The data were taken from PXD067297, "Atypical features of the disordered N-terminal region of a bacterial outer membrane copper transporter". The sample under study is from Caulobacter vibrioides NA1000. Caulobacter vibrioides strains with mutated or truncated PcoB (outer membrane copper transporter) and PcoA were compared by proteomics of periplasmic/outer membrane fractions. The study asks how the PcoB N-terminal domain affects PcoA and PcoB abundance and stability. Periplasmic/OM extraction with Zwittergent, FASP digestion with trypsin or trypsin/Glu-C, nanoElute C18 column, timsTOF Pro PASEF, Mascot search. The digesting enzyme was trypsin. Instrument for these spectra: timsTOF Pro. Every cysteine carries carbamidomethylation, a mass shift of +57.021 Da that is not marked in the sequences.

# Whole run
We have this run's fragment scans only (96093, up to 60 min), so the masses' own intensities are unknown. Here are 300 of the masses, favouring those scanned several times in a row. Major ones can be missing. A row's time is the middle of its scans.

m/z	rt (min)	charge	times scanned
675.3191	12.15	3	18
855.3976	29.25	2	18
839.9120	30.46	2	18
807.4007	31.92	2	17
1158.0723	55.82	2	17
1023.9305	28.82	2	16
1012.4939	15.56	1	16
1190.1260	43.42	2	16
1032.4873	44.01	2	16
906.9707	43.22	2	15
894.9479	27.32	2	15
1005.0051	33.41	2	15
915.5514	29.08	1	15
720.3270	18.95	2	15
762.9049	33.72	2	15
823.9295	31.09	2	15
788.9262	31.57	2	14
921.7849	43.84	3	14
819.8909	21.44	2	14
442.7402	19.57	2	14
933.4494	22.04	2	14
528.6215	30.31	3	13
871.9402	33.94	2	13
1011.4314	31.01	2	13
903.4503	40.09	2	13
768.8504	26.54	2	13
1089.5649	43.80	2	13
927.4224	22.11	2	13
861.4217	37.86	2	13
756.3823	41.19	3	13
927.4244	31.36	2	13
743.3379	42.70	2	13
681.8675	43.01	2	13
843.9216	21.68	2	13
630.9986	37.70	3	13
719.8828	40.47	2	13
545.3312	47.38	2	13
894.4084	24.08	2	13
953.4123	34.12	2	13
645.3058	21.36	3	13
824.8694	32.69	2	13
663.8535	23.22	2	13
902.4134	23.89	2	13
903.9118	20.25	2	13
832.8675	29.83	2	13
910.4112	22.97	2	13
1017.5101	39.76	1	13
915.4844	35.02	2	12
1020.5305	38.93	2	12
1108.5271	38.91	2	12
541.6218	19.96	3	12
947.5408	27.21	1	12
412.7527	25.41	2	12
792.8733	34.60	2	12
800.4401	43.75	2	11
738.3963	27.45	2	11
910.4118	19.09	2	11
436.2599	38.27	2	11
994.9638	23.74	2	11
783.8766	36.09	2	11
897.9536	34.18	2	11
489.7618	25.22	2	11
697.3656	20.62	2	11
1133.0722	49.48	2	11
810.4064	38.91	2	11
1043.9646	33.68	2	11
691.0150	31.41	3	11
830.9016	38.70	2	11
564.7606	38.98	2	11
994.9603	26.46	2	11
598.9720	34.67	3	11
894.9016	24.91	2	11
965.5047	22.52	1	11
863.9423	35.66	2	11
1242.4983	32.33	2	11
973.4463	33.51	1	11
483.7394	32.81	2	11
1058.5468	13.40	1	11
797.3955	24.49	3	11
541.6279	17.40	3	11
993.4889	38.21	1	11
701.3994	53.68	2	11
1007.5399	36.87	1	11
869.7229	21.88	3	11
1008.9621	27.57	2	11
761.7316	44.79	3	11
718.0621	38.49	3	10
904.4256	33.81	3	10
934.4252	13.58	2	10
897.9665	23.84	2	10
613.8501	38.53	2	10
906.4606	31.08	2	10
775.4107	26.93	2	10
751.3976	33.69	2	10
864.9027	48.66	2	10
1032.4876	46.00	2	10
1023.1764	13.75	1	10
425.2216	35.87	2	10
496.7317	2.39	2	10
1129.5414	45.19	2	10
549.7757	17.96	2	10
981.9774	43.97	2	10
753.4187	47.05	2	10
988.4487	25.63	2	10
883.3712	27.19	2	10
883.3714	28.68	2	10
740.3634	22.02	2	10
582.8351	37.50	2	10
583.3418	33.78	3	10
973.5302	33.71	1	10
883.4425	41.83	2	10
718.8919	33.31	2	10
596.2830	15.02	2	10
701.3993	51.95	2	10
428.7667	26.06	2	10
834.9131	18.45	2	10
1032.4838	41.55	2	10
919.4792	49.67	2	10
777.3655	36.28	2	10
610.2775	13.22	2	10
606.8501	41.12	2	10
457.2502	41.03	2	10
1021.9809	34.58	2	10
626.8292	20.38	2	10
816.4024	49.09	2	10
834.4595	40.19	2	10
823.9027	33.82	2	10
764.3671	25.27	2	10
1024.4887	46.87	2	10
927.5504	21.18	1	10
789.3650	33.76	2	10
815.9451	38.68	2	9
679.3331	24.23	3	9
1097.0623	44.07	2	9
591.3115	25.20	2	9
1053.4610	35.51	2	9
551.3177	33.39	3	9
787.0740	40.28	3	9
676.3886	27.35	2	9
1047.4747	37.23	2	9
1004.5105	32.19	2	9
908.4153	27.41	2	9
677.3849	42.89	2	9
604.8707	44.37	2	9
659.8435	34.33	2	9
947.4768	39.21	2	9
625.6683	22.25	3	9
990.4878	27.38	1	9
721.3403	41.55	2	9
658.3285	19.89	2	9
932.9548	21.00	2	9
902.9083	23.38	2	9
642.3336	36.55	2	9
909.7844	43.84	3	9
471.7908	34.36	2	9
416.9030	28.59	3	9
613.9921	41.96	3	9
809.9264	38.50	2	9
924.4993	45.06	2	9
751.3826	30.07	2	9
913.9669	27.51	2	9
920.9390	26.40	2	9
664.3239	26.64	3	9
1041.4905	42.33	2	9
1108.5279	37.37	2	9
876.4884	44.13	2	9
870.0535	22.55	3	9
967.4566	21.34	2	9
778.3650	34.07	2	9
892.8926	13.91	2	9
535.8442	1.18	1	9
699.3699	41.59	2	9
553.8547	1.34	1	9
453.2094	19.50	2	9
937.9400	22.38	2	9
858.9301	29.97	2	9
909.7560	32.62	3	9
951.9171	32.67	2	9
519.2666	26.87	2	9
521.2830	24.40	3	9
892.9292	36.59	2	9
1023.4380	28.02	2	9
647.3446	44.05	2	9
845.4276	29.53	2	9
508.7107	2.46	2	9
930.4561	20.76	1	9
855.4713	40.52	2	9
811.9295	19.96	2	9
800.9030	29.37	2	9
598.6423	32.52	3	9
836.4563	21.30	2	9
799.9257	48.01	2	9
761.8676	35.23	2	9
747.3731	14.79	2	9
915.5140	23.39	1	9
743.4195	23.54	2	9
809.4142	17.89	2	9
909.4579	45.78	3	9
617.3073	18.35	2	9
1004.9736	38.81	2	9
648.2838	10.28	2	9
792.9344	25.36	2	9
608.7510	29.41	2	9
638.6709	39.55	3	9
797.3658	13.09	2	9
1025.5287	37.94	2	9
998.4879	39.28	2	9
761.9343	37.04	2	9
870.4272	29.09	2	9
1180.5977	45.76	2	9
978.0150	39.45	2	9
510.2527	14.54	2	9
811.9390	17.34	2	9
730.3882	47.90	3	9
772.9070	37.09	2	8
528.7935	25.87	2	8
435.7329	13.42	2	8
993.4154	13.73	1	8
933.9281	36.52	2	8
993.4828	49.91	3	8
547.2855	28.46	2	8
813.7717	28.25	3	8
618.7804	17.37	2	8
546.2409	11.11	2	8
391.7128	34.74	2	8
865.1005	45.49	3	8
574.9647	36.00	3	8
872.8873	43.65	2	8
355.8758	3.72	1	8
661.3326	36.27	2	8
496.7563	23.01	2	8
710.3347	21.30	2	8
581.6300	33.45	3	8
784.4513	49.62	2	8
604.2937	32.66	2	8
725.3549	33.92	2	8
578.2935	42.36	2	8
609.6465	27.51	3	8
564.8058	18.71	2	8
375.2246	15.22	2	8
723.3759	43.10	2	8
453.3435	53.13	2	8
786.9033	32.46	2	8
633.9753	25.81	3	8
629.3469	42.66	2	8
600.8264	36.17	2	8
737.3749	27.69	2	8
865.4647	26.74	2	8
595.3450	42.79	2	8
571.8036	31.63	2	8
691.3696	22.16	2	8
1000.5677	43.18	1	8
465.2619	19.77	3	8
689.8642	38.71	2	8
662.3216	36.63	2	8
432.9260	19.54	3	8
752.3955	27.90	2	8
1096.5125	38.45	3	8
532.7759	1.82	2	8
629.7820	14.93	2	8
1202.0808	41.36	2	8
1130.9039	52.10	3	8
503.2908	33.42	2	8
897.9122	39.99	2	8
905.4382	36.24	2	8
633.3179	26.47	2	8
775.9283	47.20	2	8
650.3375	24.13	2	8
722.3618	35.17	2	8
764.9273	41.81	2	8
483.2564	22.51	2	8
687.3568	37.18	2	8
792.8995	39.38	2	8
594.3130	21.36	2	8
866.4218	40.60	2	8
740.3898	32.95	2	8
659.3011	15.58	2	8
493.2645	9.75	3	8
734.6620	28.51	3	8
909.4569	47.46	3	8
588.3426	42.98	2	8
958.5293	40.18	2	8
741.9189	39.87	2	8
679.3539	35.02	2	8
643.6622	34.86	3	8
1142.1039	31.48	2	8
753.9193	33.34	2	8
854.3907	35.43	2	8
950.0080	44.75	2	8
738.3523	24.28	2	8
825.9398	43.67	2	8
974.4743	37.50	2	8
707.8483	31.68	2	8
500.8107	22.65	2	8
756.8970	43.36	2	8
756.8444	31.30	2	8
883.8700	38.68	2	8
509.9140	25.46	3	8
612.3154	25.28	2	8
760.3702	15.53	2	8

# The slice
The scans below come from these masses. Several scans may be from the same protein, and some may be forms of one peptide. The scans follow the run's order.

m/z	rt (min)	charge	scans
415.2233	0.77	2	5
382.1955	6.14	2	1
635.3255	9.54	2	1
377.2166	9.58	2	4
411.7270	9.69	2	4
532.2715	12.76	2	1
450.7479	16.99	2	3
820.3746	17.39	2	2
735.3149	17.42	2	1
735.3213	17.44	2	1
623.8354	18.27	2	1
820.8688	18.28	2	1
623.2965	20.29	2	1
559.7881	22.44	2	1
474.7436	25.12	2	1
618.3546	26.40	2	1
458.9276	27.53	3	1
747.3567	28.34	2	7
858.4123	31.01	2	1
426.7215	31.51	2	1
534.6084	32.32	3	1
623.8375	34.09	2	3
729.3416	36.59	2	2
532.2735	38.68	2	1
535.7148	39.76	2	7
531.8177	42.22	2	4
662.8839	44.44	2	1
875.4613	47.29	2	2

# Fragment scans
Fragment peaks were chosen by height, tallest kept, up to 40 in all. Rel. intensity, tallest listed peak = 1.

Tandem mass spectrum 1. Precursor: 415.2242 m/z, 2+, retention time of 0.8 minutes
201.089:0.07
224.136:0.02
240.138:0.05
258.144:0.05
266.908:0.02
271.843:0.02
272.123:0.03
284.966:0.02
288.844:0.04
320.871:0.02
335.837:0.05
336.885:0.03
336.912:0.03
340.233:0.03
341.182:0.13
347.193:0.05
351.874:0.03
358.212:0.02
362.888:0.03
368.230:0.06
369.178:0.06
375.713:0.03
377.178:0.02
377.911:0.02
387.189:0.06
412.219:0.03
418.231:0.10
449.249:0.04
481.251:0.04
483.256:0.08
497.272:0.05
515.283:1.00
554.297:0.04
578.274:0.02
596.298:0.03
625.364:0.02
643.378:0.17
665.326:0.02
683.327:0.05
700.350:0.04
Best match: KADPEAAK, likely
From: Methyl-accepting chemotaxis protein (B7Z12_18145, A0A258CVE7), if the peptide is right
Fragment ions:
515.283 y5
418.231 y4
201.089 internal EA
369.178 internal PEAA
683.327 b7
258.144 y5++
497.272 y5-H2O
412.219 b4
272.123 internal EAA
665.326 b7-H2O

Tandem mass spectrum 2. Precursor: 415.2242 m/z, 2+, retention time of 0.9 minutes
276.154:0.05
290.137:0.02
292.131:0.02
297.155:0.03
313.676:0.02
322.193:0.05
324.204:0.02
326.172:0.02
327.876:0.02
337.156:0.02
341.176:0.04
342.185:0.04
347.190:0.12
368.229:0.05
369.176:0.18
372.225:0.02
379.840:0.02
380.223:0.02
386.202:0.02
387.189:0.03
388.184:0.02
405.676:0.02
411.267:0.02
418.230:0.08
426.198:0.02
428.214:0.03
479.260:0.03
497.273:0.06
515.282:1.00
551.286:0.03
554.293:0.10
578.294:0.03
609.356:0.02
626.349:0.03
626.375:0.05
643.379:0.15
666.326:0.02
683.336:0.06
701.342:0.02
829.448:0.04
Best match: KADPEAAK, probable
From: Methyl-accepting chemotaxis protein (B7Z12_18145, A0A258CVE7)
Fragment ions:
515.282 y5
369.176 internal PEAA
418.230 y4
683.336 b7
497.273 y5-H2O
297.155 b3-H2O
701.342 y7

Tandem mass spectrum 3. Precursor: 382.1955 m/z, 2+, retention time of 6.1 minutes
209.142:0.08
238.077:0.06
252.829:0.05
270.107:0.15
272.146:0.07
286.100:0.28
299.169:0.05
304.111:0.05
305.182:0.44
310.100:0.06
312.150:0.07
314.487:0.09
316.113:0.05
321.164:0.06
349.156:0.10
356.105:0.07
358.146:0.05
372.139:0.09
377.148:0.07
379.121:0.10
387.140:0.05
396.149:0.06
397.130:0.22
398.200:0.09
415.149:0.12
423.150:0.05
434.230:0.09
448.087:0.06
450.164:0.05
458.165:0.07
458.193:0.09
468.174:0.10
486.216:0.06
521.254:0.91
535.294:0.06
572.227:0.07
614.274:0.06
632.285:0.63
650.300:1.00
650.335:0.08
Best match: IESESAK, confident
From: Chemoreceptor McpA (mcpA, Q00986)
Fragment ions:
650.300 y6
521.254 y5
632.285 y6-H2O
305.182 y3
434.230 y4
312.150 b3-H2O
304.111 internal SES

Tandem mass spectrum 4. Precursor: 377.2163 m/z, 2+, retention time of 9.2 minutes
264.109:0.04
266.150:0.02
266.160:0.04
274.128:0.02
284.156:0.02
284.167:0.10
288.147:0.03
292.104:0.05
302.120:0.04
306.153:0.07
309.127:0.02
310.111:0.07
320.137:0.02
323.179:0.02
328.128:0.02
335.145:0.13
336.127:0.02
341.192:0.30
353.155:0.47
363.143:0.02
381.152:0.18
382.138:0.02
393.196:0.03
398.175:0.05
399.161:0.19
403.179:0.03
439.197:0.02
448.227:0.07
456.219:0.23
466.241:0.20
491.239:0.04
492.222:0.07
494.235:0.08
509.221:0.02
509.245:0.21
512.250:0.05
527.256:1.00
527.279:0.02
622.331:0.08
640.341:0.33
Best match: LIADGHK, confident
From: Acetoacetyl-CoA reductase (CCNA_00545, A0A0H3C629)
Fragment ions:
527.256 y5
640.341 y6
341.192 y3
456.219 y4
509.245 y5-H2O
381.152 internal ADGH
284.167 y2
622.331 y6-H2O
266.160 y2-H2O
323.179 y3-H2O
439.197 y4-NH3

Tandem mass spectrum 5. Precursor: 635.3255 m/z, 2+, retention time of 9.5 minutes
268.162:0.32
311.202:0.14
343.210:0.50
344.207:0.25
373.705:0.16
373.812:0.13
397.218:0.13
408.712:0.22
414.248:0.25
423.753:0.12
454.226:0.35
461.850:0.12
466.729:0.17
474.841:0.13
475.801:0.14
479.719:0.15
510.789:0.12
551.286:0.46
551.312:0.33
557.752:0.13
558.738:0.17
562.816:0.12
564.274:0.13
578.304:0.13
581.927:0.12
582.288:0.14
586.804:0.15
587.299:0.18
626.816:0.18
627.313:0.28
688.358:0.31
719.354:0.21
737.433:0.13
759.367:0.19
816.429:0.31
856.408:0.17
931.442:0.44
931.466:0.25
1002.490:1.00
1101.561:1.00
Best match: PAVADAGHHAPAR, confident
From: Chemoreceptor McpA (mcpA, Q00986)
Fragment ions:
1002.490 y10
1101.561 y11
343.210 y3
551.286 y11++
931.442 y9
454.226 b5
551.312 y5
268.162 b3
816.429 y8
688.358 y6
414.248 y4
408.712 y8++
719.354 b8
626.816 precursor-NH3++
856.408 b9
586.804 y12++
582.288 b7
397.218 y4-NH3
564.274 b7-H2O

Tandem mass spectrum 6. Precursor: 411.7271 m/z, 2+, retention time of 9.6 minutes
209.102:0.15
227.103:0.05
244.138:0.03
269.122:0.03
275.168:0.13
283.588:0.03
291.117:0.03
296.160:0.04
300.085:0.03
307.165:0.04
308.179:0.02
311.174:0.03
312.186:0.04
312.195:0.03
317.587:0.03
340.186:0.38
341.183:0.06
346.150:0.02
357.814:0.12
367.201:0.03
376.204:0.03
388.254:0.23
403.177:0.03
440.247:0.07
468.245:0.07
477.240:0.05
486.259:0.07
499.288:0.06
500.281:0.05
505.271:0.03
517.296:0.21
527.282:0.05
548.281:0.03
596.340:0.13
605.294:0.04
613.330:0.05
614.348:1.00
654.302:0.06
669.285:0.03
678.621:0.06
Best match: AHPELAGK, confident
From: 2-oxo-4-hydroxy-4-carboxy-5-ureidoimidazoline decarboxylase (CCNA_02689, A0A0H3CCU1)
Fragment ions:
614.348 y6
340.186 internal PEL
388.254 y4
517.296 y5
209.102 b2
596.340 y6-H2O
275.168 y3
468.245 internal PELAG
499.288 y5-H2O
227.103 internal PE
477.240 internal HPEL
548.281 b5
367.201 y7-H2O++
376.204 y7++

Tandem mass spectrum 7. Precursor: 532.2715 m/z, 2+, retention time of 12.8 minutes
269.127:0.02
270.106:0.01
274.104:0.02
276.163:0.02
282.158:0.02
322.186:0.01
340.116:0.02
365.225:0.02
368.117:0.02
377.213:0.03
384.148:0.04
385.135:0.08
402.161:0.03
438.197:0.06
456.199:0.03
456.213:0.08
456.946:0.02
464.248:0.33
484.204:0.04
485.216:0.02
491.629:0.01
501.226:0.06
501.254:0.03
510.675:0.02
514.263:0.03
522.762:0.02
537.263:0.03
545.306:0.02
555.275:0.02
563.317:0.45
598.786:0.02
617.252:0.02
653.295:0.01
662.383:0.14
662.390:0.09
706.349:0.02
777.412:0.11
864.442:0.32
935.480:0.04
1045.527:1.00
Best match: QASDVVSTTR, confident
From: Chemoreceptor McpA (mcpA, Q00986)
Fragment ions:
563.317 y5
464.248 y4
864.442 y8
662.383 y6
777.412 y7
385.135 b4-NH3
501.226 b5
484.204 b5-NH3
935.480 y9
384.148 b4-H2O
377.213 y3
402.161 b4
269.127 b3-H2O
274.104 internal ASD
545.306 y5-H2O
282.158 y5++
276.163 y2
270.106 b3-NH3

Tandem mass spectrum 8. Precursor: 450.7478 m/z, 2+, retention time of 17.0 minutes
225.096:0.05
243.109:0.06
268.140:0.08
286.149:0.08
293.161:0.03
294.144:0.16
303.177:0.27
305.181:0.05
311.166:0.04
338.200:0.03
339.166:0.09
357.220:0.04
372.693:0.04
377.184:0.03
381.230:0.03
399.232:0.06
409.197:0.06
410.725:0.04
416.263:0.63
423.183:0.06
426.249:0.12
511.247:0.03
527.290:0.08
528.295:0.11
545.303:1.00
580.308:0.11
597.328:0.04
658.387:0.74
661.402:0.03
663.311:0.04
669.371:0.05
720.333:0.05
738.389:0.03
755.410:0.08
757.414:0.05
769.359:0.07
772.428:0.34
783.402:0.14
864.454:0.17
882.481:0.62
Best match: QNLEIQR, confident
From: Chemoreceptor McpA (mcpA, Q00986)
Fragment ions:
545.303 y4
658.387 y5
416.263 y3
772.428 y6
303.177 y2
580.308 b5-H2O
339.166 b3-NH3
286.149 y2-NH3
527.290 y4-H2O
755.410 y6-NH3
243.109 b2
399.232 y3-NH3
225.096 b2-H2O

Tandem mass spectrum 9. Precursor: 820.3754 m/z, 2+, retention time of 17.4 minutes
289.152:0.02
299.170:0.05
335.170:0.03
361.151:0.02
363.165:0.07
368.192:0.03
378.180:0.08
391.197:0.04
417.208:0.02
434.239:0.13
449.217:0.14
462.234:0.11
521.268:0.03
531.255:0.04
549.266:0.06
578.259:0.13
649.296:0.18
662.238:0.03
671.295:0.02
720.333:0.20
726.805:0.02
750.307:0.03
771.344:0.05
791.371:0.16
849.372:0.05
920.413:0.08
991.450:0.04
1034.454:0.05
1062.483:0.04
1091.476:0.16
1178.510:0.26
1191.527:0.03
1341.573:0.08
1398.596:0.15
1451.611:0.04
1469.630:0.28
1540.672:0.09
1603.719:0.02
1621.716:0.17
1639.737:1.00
Best match: VAAGYSGNEAAAEACAK, confident
From: Acetoacetyl-CoA reductase (CCNA_00545, A0A0H3C629)
Fragment ions:
1639.737 precursor
1469.630 y15
1178.510 y12
720.333 b8
649.296 y6
1091.476 y11
791.371 y8
1398.596 y14
449.217 y4
434.239 a5
578.259 y5
462.234 b5
1540.672 y16
920.413 b10
378.180 y3
1341.573 y13
363.165 internal AAGY
549.266 b6
1034.454 y10
849.372 b9
299.170 b4
531.255 b6-H2O
1062.483 b12
991.450 b11
1451.611 y15-H2O
1191.527 b13
521.268 a6
726.805 y15-NH3++
671.295 y13++
361.151 y3-NH3

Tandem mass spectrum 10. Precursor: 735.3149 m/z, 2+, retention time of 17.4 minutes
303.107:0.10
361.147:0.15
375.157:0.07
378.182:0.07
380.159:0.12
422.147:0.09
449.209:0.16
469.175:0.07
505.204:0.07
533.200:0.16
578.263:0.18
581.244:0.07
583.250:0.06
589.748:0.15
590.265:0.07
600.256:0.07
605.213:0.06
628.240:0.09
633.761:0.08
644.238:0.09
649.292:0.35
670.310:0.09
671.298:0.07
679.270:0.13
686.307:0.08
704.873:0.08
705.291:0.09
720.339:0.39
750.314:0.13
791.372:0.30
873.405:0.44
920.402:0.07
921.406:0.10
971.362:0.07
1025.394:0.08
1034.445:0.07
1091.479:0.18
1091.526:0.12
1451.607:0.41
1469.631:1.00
Relative to scan 9, this peptide measures about 170.12 Da lighter. The peaks in common include scan 9's y3, y4, y5, y6, y8, y10, y11 and y13++.
Best match: AGYSGNEAAAEACAK, confident
From: Acetoacetyl-CoA reductase (CCNA_00545, A0A0H3C629)
Fragment ions:
1469.631 precursor
720.339 y7
649.292 y6
791.372 y8
1091.479 y11
578.263 y5
449.209 y4
533.200 b6-NH3
361.147 b4-H2O
589.748 y12++
750.314 b8
679.270 b7
378.182 y3
581.244 y12-NH3++
1034.445 y10
920.402 y9
671.298 y13++

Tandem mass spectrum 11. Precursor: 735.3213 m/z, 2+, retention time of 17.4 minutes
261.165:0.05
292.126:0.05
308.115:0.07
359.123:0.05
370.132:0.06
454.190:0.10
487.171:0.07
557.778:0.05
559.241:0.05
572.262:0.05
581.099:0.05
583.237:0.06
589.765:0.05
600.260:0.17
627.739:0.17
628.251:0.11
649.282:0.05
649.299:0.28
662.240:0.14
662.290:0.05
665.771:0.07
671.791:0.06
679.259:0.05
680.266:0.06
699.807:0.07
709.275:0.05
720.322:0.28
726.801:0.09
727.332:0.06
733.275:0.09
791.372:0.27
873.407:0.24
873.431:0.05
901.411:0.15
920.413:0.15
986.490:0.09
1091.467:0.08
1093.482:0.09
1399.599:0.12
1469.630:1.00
The same precursor as scan 10 and at about the same time. The peaks in common include scan 10's b7, y6, y7, y8, y9 and y11.
Best match: AGYSGNEAAAEACAK, confident
From: Acetoacetyl-CoA reductase (CCNA_00545, A0A0H3C629)
Fragment ions:
1469.630 precursor
720.322 y7
649.299 y6
791.372 y8
920.413 y9
662.240 b7-NH3
733.275 b8-NH3
726.801 precursor-NH3++
1091.467 y11
699.807 y14++
292.126 b3
662.290 y13-H2O++
679.259 b7
589.765 y12++

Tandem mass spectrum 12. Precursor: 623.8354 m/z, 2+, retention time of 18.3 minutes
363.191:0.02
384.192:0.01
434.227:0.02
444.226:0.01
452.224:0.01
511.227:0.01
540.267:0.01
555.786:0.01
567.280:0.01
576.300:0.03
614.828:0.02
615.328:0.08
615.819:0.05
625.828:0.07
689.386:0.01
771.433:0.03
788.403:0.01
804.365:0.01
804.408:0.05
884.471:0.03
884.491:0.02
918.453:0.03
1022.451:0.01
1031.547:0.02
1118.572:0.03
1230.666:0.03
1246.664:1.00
Best match: KSINDIAAATDK, confident
From: Chemoreceptor McpA (mcpA, Q00986)
Fragment ions:
1246.664 precursor
615.328 precursor-NH3++
804.408 y8
1118.572 y11
918.453 y9
576.300 y6
434.227 y4
363.191 y3
614.828 precursor-H2O++
884.491 b9
1031.547 y10
689.386 y7

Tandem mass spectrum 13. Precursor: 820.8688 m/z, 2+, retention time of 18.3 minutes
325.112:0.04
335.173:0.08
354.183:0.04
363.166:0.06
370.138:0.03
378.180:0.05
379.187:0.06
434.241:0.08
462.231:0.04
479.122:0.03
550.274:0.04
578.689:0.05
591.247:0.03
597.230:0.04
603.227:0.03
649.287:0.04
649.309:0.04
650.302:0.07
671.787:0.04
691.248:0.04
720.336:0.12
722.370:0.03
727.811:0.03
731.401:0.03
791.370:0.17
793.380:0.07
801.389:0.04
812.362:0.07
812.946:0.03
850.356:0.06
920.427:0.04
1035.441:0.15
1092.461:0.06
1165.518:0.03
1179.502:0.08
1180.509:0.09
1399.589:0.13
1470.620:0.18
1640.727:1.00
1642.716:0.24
Relative to scan 9, the neutral mass is about 0.99 Da heavier. The peaks in common include that scan's b5, y3, y6 and y8. Moved by the same mass, divided by the ion's charge: that scan's b9 to 850.356, y10 to 1035.441, y11 to 1092.461, y12 to 1179.502, y13++ to 671.787.
Best match: VAAGYSGN[Deamidated]EAAAEACAK, confident
From: Acetoacetyl-CoA reductase (CCNA_00545, A0A0H3C629)
Fragment ions:
1640.727 precursor
1470.620 y15
791.370 y8
1035.441 y10
1399.589 y14
720.336 y7
1180.509 y12 isotope
434.241 a5
1179.502 y12
812.362 precursor-NH3++
363.166 internal AAGY
850.356 b9
1092.461 y11
378.180 y3
920.427 y9
649.287 y6
671.787 y13++
462.231 b5

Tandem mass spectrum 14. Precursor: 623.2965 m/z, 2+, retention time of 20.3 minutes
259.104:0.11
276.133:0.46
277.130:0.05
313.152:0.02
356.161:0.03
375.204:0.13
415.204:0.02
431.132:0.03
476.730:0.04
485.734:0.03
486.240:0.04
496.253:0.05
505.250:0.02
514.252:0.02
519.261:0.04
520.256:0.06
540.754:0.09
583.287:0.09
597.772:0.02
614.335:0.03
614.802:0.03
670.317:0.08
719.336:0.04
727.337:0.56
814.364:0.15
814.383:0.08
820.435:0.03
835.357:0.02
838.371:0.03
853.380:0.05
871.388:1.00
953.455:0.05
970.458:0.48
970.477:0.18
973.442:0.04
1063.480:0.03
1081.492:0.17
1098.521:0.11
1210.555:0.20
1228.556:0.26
Best match: FQVGSGSSSYAR, confident
From: Chemoreceptor McpA (mcpA, Q00986)
Fragment ions:
871.388 y9
727.337 y7
970.458 y10
276.133 b2
1081.492 y11-NH3
814.364 y8
375.204 b3
259.104 b2-NH3
1098.521 y11
583.287 y5
540.754 y11-H2O++
670.317 y6
496.253 y4
853.380 y9-H2O
519.261 b5
476.730 y10-H2O++
485.734 y10++
415.204 b4-NH3

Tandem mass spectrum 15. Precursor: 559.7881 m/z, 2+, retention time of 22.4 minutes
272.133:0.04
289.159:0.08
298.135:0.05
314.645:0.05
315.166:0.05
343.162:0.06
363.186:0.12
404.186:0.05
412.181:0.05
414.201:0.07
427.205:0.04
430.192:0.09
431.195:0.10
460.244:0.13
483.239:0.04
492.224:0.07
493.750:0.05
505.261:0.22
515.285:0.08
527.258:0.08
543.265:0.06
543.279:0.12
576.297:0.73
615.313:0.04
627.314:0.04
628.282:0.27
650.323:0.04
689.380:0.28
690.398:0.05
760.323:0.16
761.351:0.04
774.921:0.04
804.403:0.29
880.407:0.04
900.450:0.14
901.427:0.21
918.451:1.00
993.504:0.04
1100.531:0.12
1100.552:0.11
Against scan 12, this peptide measures about 128.09 Da lighter. Shared peaks include that scan's y3, y6, y7, y8 and y9.
Best match: SINDIAAATDK, confident
From: Chemoreceptor McpA (mcpA, Q00986)
Fragment ions:
918.451 y9
576.297 y6
804.403 y8
689.380 y7
505.261 y5
901.427 y9-NH3
900.450 y9-H2O
363.186 y3
543.279 b5
430.192 b4
515.285 a5
414.201 internal NDIA
343.162 internal IND
298.135 b3-NH3
315.166 b3
412.181 b4-H2O

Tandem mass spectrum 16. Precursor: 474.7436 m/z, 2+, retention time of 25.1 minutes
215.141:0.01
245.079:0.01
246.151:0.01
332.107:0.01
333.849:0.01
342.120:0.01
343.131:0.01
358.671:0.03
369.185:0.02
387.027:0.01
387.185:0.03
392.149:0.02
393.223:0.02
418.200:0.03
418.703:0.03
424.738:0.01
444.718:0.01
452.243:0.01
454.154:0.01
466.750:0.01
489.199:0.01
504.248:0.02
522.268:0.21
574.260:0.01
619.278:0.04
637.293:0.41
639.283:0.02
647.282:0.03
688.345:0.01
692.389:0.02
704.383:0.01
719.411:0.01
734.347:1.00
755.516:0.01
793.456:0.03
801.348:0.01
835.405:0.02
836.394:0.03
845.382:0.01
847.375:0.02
Best match: LTPDEFAR, confident
From: 2-oxo-4-hydroxy-4-carboxy-5-ureidoimidazoline decarboxylase (CCNA_02689, A0A0H3CCU1)
Fragment ions:
734.347 y6
637.293 y5
522.268 y4
619.278 y5-H2O
358.671 y6-H2O++
418.200 y7++
392.149 internal DEF
835.405 y7
393.223 y3
489.199 internal PDEF
215.141 b2
245.079 internal DE

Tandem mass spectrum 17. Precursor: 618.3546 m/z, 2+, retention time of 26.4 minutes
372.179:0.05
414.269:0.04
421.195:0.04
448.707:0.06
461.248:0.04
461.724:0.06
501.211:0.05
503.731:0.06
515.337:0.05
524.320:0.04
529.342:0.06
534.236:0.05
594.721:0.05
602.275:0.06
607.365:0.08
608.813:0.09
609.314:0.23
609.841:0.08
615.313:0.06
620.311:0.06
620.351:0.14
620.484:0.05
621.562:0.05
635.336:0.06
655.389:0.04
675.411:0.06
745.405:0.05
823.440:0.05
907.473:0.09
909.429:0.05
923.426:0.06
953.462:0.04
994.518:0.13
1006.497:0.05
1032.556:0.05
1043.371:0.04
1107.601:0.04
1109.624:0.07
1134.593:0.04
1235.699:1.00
Best match: KLSFTGSTPIGK, probable
From: Succinic semialdehyde dehydrogenase (CCNA_03242, A0A0H3CEE2)
Fragment ions:
1235.699 precursor
994.518 y10
907.473 y9
609.841 precursor-NH3++
1032.556 b10
1107.601 y11
414.269 y4

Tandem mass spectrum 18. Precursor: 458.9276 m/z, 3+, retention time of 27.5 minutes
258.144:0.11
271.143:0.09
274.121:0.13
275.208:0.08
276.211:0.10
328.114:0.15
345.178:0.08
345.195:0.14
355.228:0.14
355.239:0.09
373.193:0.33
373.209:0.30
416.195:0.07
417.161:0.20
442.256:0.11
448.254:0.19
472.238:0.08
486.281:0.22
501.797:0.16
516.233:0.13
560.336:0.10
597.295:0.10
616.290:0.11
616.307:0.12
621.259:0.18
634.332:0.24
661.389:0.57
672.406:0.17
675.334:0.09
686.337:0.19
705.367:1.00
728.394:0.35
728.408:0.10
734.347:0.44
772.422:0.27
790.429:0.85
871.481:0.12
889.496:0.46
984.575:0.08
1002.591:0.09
Best match: MAAVLVETDAVKK, confident
From: Chemoreceptor McpA (mcpA, Q00986)
Fragment ions:
790.429 y7
661.389 y6
889.496 y8
373.193 b4
772.422 y7-H2O
486.281 b5
417.161 internal ETDA
501.797 y9++
345.195 a4
274.121 b3
871.481 y8-H2O
560.336 y5
1002.591 y9
275.208 y2
984.575 y9-H2O

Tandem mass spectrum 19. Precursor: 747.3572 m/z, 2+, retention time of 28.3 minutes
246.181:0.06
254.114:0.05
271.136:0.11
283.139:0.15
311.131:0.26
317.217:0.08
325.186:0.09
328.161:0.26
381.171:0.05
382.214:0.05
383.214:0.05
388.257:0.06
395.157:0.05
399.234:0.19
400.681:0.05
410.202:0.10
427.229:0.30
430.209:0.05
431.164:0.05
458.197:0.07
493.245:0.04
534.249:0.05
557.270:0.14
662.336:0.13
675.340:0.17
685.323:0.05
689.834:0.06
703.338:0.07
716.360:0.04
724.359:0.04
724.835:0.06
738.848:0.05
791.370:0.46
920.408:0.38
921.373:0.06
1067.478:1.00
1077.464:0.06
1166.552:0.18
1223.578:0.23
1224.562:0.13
Best match: GNVGVFEDCQAAVK, confident
From: Acetoacetyl-CoA reductase (CCNA_00545, A0A0H3C629)
Fragment ions:
1067.478 y9
791.370 y7
920.408 y8
427.229 b5
311.131 b4-NH3
328.161 b4
1223.578 y11
399.234 a5
1166.552 y10
675.340 a7
557.270 b6-NH3
271.136 b3
410.202 b5-NH3
317.217 y3
703.338 b7
246.181 y2
388.257 y4
534.249 y9++
254.114 b3-NH3
685.323 b7-H2O
738.848 precursor-NH3++

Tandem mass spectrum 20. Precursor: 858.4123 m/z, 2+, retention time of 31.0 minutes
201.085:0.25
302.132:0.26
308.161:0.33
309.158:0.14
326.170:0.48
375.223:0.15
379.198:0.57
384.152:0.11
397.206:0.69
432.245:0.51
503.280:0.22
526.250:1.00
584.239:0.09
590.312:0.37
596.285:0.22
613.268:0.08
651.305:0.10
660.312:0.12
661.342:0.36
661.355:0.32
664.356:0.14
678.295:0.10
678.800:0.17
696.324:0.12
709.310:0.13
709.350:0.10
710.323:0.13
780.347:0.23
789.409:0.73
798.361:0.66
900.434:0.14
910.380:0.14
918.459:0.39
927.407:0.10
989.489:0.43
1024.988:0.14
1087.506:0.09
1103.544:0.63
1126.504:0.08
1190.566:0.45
Best match: [Gln->pyro-Glu]-QLTAESNAEQASAGLDK, confident
From: 2-oxo-4-hydroxy-4-carboxy-5-ureidoimidazoline decarboxylase (CCNA_02689, A0A0H3CCU1)
Fragment ions:
526.250 b5
789.409 y8
397.206 b4
798.361 b8
1103.544 y11
379.198 b4-H2O
432.245 y4
326.170 b3
1190.566 y12
989.489 y10
918.459 y9
590.312 y6
308.161 b3-H2O
661.355 y7
302.132 internal TAE
201.085 internal AE
780.347 b8-H2O
503.280 y5
375.223 y3
910.380 b9-NH3
900.434 y9-H2O
709.310 b7-H2O
660.312 y13++
651.305 y13-H2O++
927.407 b9
1126.504 b11

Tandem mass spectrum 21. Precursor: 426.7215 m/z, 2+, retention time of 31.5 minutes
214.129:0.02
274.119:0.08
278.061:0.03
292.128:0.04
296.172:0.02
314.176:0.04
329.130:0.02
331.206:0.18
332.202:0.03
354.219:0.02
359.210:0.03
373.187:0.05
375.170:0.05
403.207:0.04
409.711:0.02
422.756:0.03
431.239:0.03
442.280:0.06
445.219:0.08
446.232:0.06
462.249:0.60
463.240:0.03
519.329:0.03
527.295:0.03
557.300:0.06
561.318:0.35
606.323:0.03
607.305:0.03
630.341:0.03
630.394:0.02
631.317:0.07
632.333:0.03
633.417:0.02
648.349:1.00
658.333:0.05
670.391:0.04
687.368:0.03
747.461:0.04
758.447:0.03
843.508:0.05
Best match: GFSVMGVR, confident
From: Quinone oxidoreductase (CCNA_00809, A0A0H3C6C3)
Fragment ions:
648.349 y6
462.249 y4
561.318 y5
331.206 y3
274.119 b3-H2O
445.219 y4-NH3
631.317 y6-NH3
375.170 internal SVMG
373.187 b4-H2O
292.128 b3
630.341 y6-H2O

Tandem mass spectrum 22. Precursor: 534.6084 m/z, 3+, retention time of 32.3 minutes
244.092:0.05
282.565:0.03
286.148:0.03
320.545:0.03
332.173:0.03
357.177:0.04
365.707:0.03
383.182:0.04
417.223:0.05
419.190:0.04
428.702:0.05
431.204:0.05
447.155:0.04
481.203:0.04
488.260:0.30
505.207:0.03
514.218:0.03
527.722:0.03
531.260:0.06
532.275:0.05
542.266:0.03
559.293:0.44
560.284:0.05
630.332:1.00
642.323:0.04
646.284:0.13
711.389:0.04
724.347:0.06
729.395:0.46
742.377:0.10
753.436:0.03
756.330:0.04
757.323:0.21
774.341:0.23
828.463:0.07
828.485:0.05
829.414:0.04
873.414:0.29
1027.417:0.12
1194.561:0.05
Best match: MTGQLDQVVAAANQR, confident
From: Chemoreceptor McpA (mcpA, Q00986)
Fragment ions:
630.332 y6
729.395 y7
559.293 y5
488.260 y4
873.414 b8
774.341 b7
757.323 b7-NH3
646.284 b6
828.463 y8
531.260 b5
244.092 internal DQ
417.223 y3
357.177 internal QLD
756.330 b7-H2O
286.148 y2-NH3
542.266 y5-NH3

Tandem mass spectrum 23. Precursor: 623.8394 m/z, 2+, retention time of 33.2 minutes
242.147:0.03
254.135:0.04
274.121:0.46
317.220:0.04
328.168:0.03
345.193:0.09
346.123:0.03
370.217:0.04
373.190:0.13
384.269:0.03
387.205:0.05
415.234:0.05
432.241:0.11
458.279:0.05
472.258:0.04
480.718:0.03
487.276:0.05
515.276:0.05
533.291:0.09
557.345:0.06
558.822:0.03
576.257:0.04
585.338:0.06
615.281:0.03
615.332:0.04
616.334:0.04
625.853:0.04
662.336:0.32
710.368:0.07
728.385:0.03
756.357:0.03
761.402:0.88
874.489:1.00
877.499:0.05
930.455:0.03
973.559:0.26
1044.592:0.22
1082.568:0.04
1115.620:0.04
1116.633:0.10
Compared with scan 18, the neutral mass is about 128.10 Da lighter. Recurring here: that scan's b3 and b4. Shifted by that mass: that scan's y5 to 432.241 (y4 here), y6 to 533.291 (y5 here), y7 to 662.336 (y6 here), y8 to 761.402 (y7 here), y9 to 874.489 (y8 here).
Best match: MAAVLVETDAVK, confident
From: Chemoreceptor McpA (mcpA, Q00986)
Fragment ions:
874.489 y8
761.402 y7
274.121 b3
662.336 y6
973.559 y9
1044.592 y10
373.190 b4
432.241 y4
533.291 y5
345.193 a4
557.345 a6
585.338 b6
487.276 y9++
515.276 y5-H2O
1115.620 y11
1082.568 b11-H2O
317.220 y3
615.332 precursor-NH3++
242.147 internal AAV
930.455 b9
346.123 internal ETD

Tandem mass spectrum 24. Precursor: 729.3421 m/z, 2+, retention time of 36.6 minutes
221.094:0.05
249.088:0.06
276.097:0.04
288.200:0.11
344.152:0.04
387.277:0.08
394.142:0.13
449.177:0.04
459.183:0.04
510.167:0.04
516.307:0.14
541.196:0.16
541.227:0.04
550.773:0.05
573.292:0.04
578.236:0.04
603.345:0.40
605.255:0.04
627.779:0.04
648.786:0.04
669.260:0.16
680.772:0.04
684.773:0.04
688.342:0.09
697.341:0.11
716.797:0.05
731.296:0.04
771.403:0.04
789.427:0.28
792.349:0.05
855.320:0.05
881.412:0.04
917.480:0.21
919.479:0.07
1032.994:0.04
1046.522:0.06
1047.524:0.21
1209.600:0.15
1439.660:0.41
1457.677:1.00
Best match: M[Oxidation]TYEQWSEVIR, confident
From: Acetoacetyl-CoA reductase (CCNA_00545, A0A0H3C629)
Fragment ions:
1457.677 precursor
603.345 y5
789.427 y6
917.480 y7
669.260 b5
541.196 b4
1209.600 y9
516.307 y4
394.142 b3-H2O
697.341 precursor-CH4SO++
288.200 y2
387.277 y3
249.088 b2
1046.522 y8
221.094 a2
855.320 b6
605.255 b5-CH4SO
771.403 y6-H2O

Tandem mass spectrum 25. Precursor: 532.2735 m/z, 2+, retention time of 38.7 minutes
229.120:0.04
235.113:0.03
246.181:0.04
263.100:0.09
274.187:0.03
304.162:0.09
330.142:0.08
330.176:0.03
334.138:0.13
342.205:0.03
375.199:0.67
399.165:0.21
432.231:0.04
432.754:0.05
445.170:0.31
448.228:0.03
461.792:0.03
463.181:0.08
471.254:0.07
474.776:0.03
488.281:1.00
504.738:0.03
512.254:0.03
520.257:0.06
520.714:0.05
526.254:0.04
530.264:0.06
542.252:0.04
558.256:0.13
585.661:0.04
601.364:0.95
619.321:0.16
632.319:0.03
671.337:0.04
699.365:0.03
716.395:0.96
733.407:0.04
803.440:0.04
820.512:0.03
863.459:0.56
Best match: EAFDLLAER, confident
From: Quinone oxidoreductase (CCNA_00809, A0A0H3C6C3)
Fragment ions:
488.281 y4
716.395 y6
601.364 y5
375.199 y3
863.459 y7
445.170 b4-H2O
334.138 internal AFD
558.256 b5-H2O
304.162 y2
263.100 internal FD
463.181 b4
330.142 b3-H2O
471.254 y4-NH3
671.337 b6-H2O
432.231 y7++
699.365 y6-NH3

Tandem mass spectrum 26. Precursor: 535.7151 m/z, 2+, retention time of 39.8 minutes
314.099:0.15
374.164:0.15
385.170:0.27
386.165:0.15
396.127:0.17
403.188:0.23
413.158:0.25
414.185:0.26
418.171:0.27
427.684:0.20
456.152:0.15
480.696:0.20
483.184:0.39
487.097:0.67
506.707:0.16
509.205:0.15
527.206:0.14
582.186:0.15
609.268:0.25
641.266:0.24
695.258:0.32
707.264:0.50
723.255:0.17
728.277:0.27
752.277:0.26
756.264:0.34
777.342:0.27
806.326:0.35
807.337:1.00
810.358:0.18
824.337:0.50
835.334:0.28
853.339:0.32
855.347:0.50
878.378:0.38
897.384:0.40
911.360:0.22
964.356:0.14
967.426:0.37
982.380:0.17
Best match: unassigned

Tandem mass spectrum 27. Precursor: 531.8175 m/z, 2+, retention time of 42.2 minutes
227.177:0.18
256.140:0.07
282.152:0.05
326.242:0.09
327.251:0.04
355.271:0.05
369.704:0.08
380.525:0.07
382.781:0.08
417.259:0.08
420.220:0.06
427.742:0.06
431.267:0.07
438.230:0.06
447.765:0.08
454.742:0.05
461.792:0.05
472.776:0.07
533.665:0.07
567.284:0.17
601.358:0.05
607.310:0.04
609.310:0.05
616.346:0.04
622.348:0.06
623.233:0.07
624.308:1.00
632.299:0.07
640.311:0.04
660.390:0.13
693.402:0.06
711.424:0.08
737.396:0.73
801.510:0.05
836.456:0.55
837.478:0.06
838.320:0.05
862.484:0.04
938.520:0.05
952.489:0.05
Best match: LLVIGFTSGR, confident
From: Quinone oxidoreductase (CCNA_00809, A0A0H3C6C3)
Fragment ions:
624.308 y6
737.396 y7
836.456 y8
227.177 b2
567.284 y5
326.242 b3
420.220 y4

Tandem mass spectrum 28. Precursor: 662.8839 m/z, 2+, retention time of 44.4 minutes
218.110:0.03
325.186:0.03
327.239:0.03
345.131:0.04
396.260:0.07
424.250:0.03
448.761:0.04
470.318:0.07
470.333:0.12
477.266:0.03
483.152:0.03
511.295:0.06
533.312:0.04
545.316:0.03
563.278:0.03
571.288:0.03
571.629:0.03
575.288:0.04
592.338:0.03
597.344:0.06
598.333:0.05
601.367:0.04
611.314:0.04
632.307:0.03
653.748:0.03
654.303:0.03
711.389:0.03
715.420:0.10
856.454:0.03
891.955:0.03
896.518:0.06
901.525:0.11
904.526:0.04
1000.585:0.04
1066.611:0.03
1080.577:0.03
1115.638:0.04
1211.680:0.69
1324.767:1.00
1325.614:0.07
Best match: IPNVSVNMPLIK, confident
From: Quinone oxidoreductase (CCNA_00809, A0A0H3C6C3)
Fragment ions:
1324.767 precursor
1211.680 y11
470.333 y4
901.525 y8
715.420 y6
396.260 a4
597.344 y11-H2O++
511.295 b5
601.367 y5
611.314 internal PNVSVN
1000.585 y9
325.186 b3
592.338 b6-H2O
424.250 b4

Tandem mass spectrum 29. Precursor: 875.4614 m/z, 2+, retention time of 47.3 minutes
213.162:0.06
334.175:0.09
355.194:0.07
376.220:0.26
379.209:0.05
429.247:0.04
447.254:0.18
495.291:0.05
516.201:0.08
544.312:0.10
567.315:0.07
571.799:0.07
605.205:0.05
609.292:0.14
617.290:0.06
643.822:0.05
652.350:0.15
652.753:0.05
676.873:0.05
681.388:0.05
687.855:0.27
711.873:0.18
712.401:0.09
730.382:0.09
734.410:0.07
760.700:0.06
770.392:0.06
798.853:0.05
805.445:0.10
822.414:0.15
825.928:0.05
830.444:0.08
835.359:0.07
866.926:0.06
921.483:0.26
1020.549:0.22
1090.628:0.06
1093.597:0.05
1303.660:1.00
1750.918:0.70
Best match: VLYAPDAVVNVTEGFR, confident
From: Quinone oxidoreductase (CCNA_00809, A0A0H3C6C3)
Fragment ions:
1303.660 y12
687.855 y13++
376.220 b3
921.483 y8
1020.549 y9
447.254 b4
822.414 y7
609.292 y5
544.312 b5
730.382 b7
213.162 b2
379.209 y3
643.822 y12-NH3++
825.928 y15++
429.247 b4-H2O

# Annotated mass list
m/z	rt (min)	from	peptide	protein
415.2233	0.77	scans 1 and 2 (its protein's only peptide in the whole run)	KADPEAAK	Methyl-accepting chemotaxis protein (A0A258CVE7) (rests on one peptide)
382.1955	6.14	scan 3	IESESAK	mcpA
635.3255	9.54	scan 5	PAVADAGHHAPAR	mcpA
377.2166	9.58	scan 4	LIADGHK	Acetoacetyl-CoA reductase (A0A0H3C629)
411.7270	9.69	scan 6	AHPELAGK	2-oxo-4-hydroxy-4-carboxy-5-ureidoimidazoline decarboxylase (A0A0H3CCU1)
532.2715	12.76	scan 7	QASDVVSTTR	mcpA
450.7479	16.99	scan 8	QNLEIQR	mcpA
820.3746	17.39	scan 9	VAAGYSGNEAAAEACAK	Acetoacetyl-CoA reductase (A0A0H3C629)
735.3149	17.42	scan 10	AGYSGNEAAAEACAK	Acetoacetyl-CoA reductase (A0A0H3C629)
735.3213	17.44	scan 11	AGYSGNEAAAEACAK	Acetoacetyl-CoA reductase (A0A0H3C629)
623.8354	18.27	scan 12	KSINDIAAATDK	mcpA
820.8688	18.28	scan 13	VAAGYSGN[Deamidated]EAAAEACAK	Acetoacetyl-CoA reductase (A0A0H3C629)
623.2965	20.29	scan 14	FQVGSGSSSYAR	mcpA
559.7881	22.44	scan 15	SINDIAAATDK	mcpA
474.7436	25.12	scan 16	LTPDEFAR	2-oxo-4-hydroxy-4-carboxy-5-ureidoimidazoline decarboxylase (A0A0H3CCU1)
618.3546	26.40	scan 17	KLSFTGSTPIGK	Succinic semialdehyde dehydrogenase (A0A0H3CEE2)
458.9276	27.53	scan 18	MAAVLVETDAVKK	mcpA
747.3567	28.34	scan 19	GNVGVFEDCQAAVK	Acetoacetyl-CoA reductase (A0A0H3C629)
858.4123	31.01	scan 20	[Gln->pyro-Glu]-QLTAESNAEQASAGLDK	2-oxo-4-hydroxy-4-carboxy-5-ureidoimidazoline decarboxylase (A0A0H3CCU1)
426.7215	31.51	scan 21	GFSVMGVR	Quinone oxidoreductase (A0A0H3C6C3)
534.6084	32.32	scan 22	MTGQLDQVVAAANQR	mcpA
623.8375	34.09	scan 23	MAAVLVETDAVK	mcpA
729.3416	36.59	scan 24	M[Oxidation]TYEQWSEVIR	Acetoacetyl-CoA reductase (A0A0H3C629)
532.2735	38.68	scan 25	EAFDLLAER	Quinone oxidoreductase (A0A0H3C6C3)
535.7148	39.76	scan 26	unknown	-
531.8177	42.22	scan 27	LLVIGFTSGR	Quinone oxidoreductase (A0A0H3C6C3)
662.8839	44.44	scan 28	IPNVSVNMPLIK	Quinone oxidoreductase (A0A0H3C6C3)
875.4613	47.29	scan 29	VLYAPDAVVNVTEGFR	Quinone oxidoreductase (A0A0H3C6C3)

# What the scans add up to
- Scans 3, 5, 7, 8, 12, 14, 15, 18, 22 and 23: 10 peptides of Chemoreceptor McpA (mcpA, Q00986). These scans cover residues 54-60, 92-104, 163-184, 220-231, 406-415 and 596-620 of its 657 residues.
- Scans 4, 9, 10, 11, 13, 19 and 24: 5 peptides of Acetoacetyl-CoA reductase (CCNA_00545, A0A0H3C629). These scans cover residues 22-45, 54-67 and 94-104 of its 240 residues.
- Scans 6, 16 and 20: 3 peptides of 2-oxo-4-hydroxy-4-carboxy-5-ureidoimidazoline decarboxylase (CCNA_02689, A0A0H3CCU1). These scans cover residues 72-79 and 85-109 of its 174 residues.
- Scans 21, 25, 27, 28 and 29: 5 peptides of Quinone oxidoreductase (CCNA_00809, A0A0H3C6C3). These scans cover residues 189-204, 241-270 and 313-321 of its 331 residues.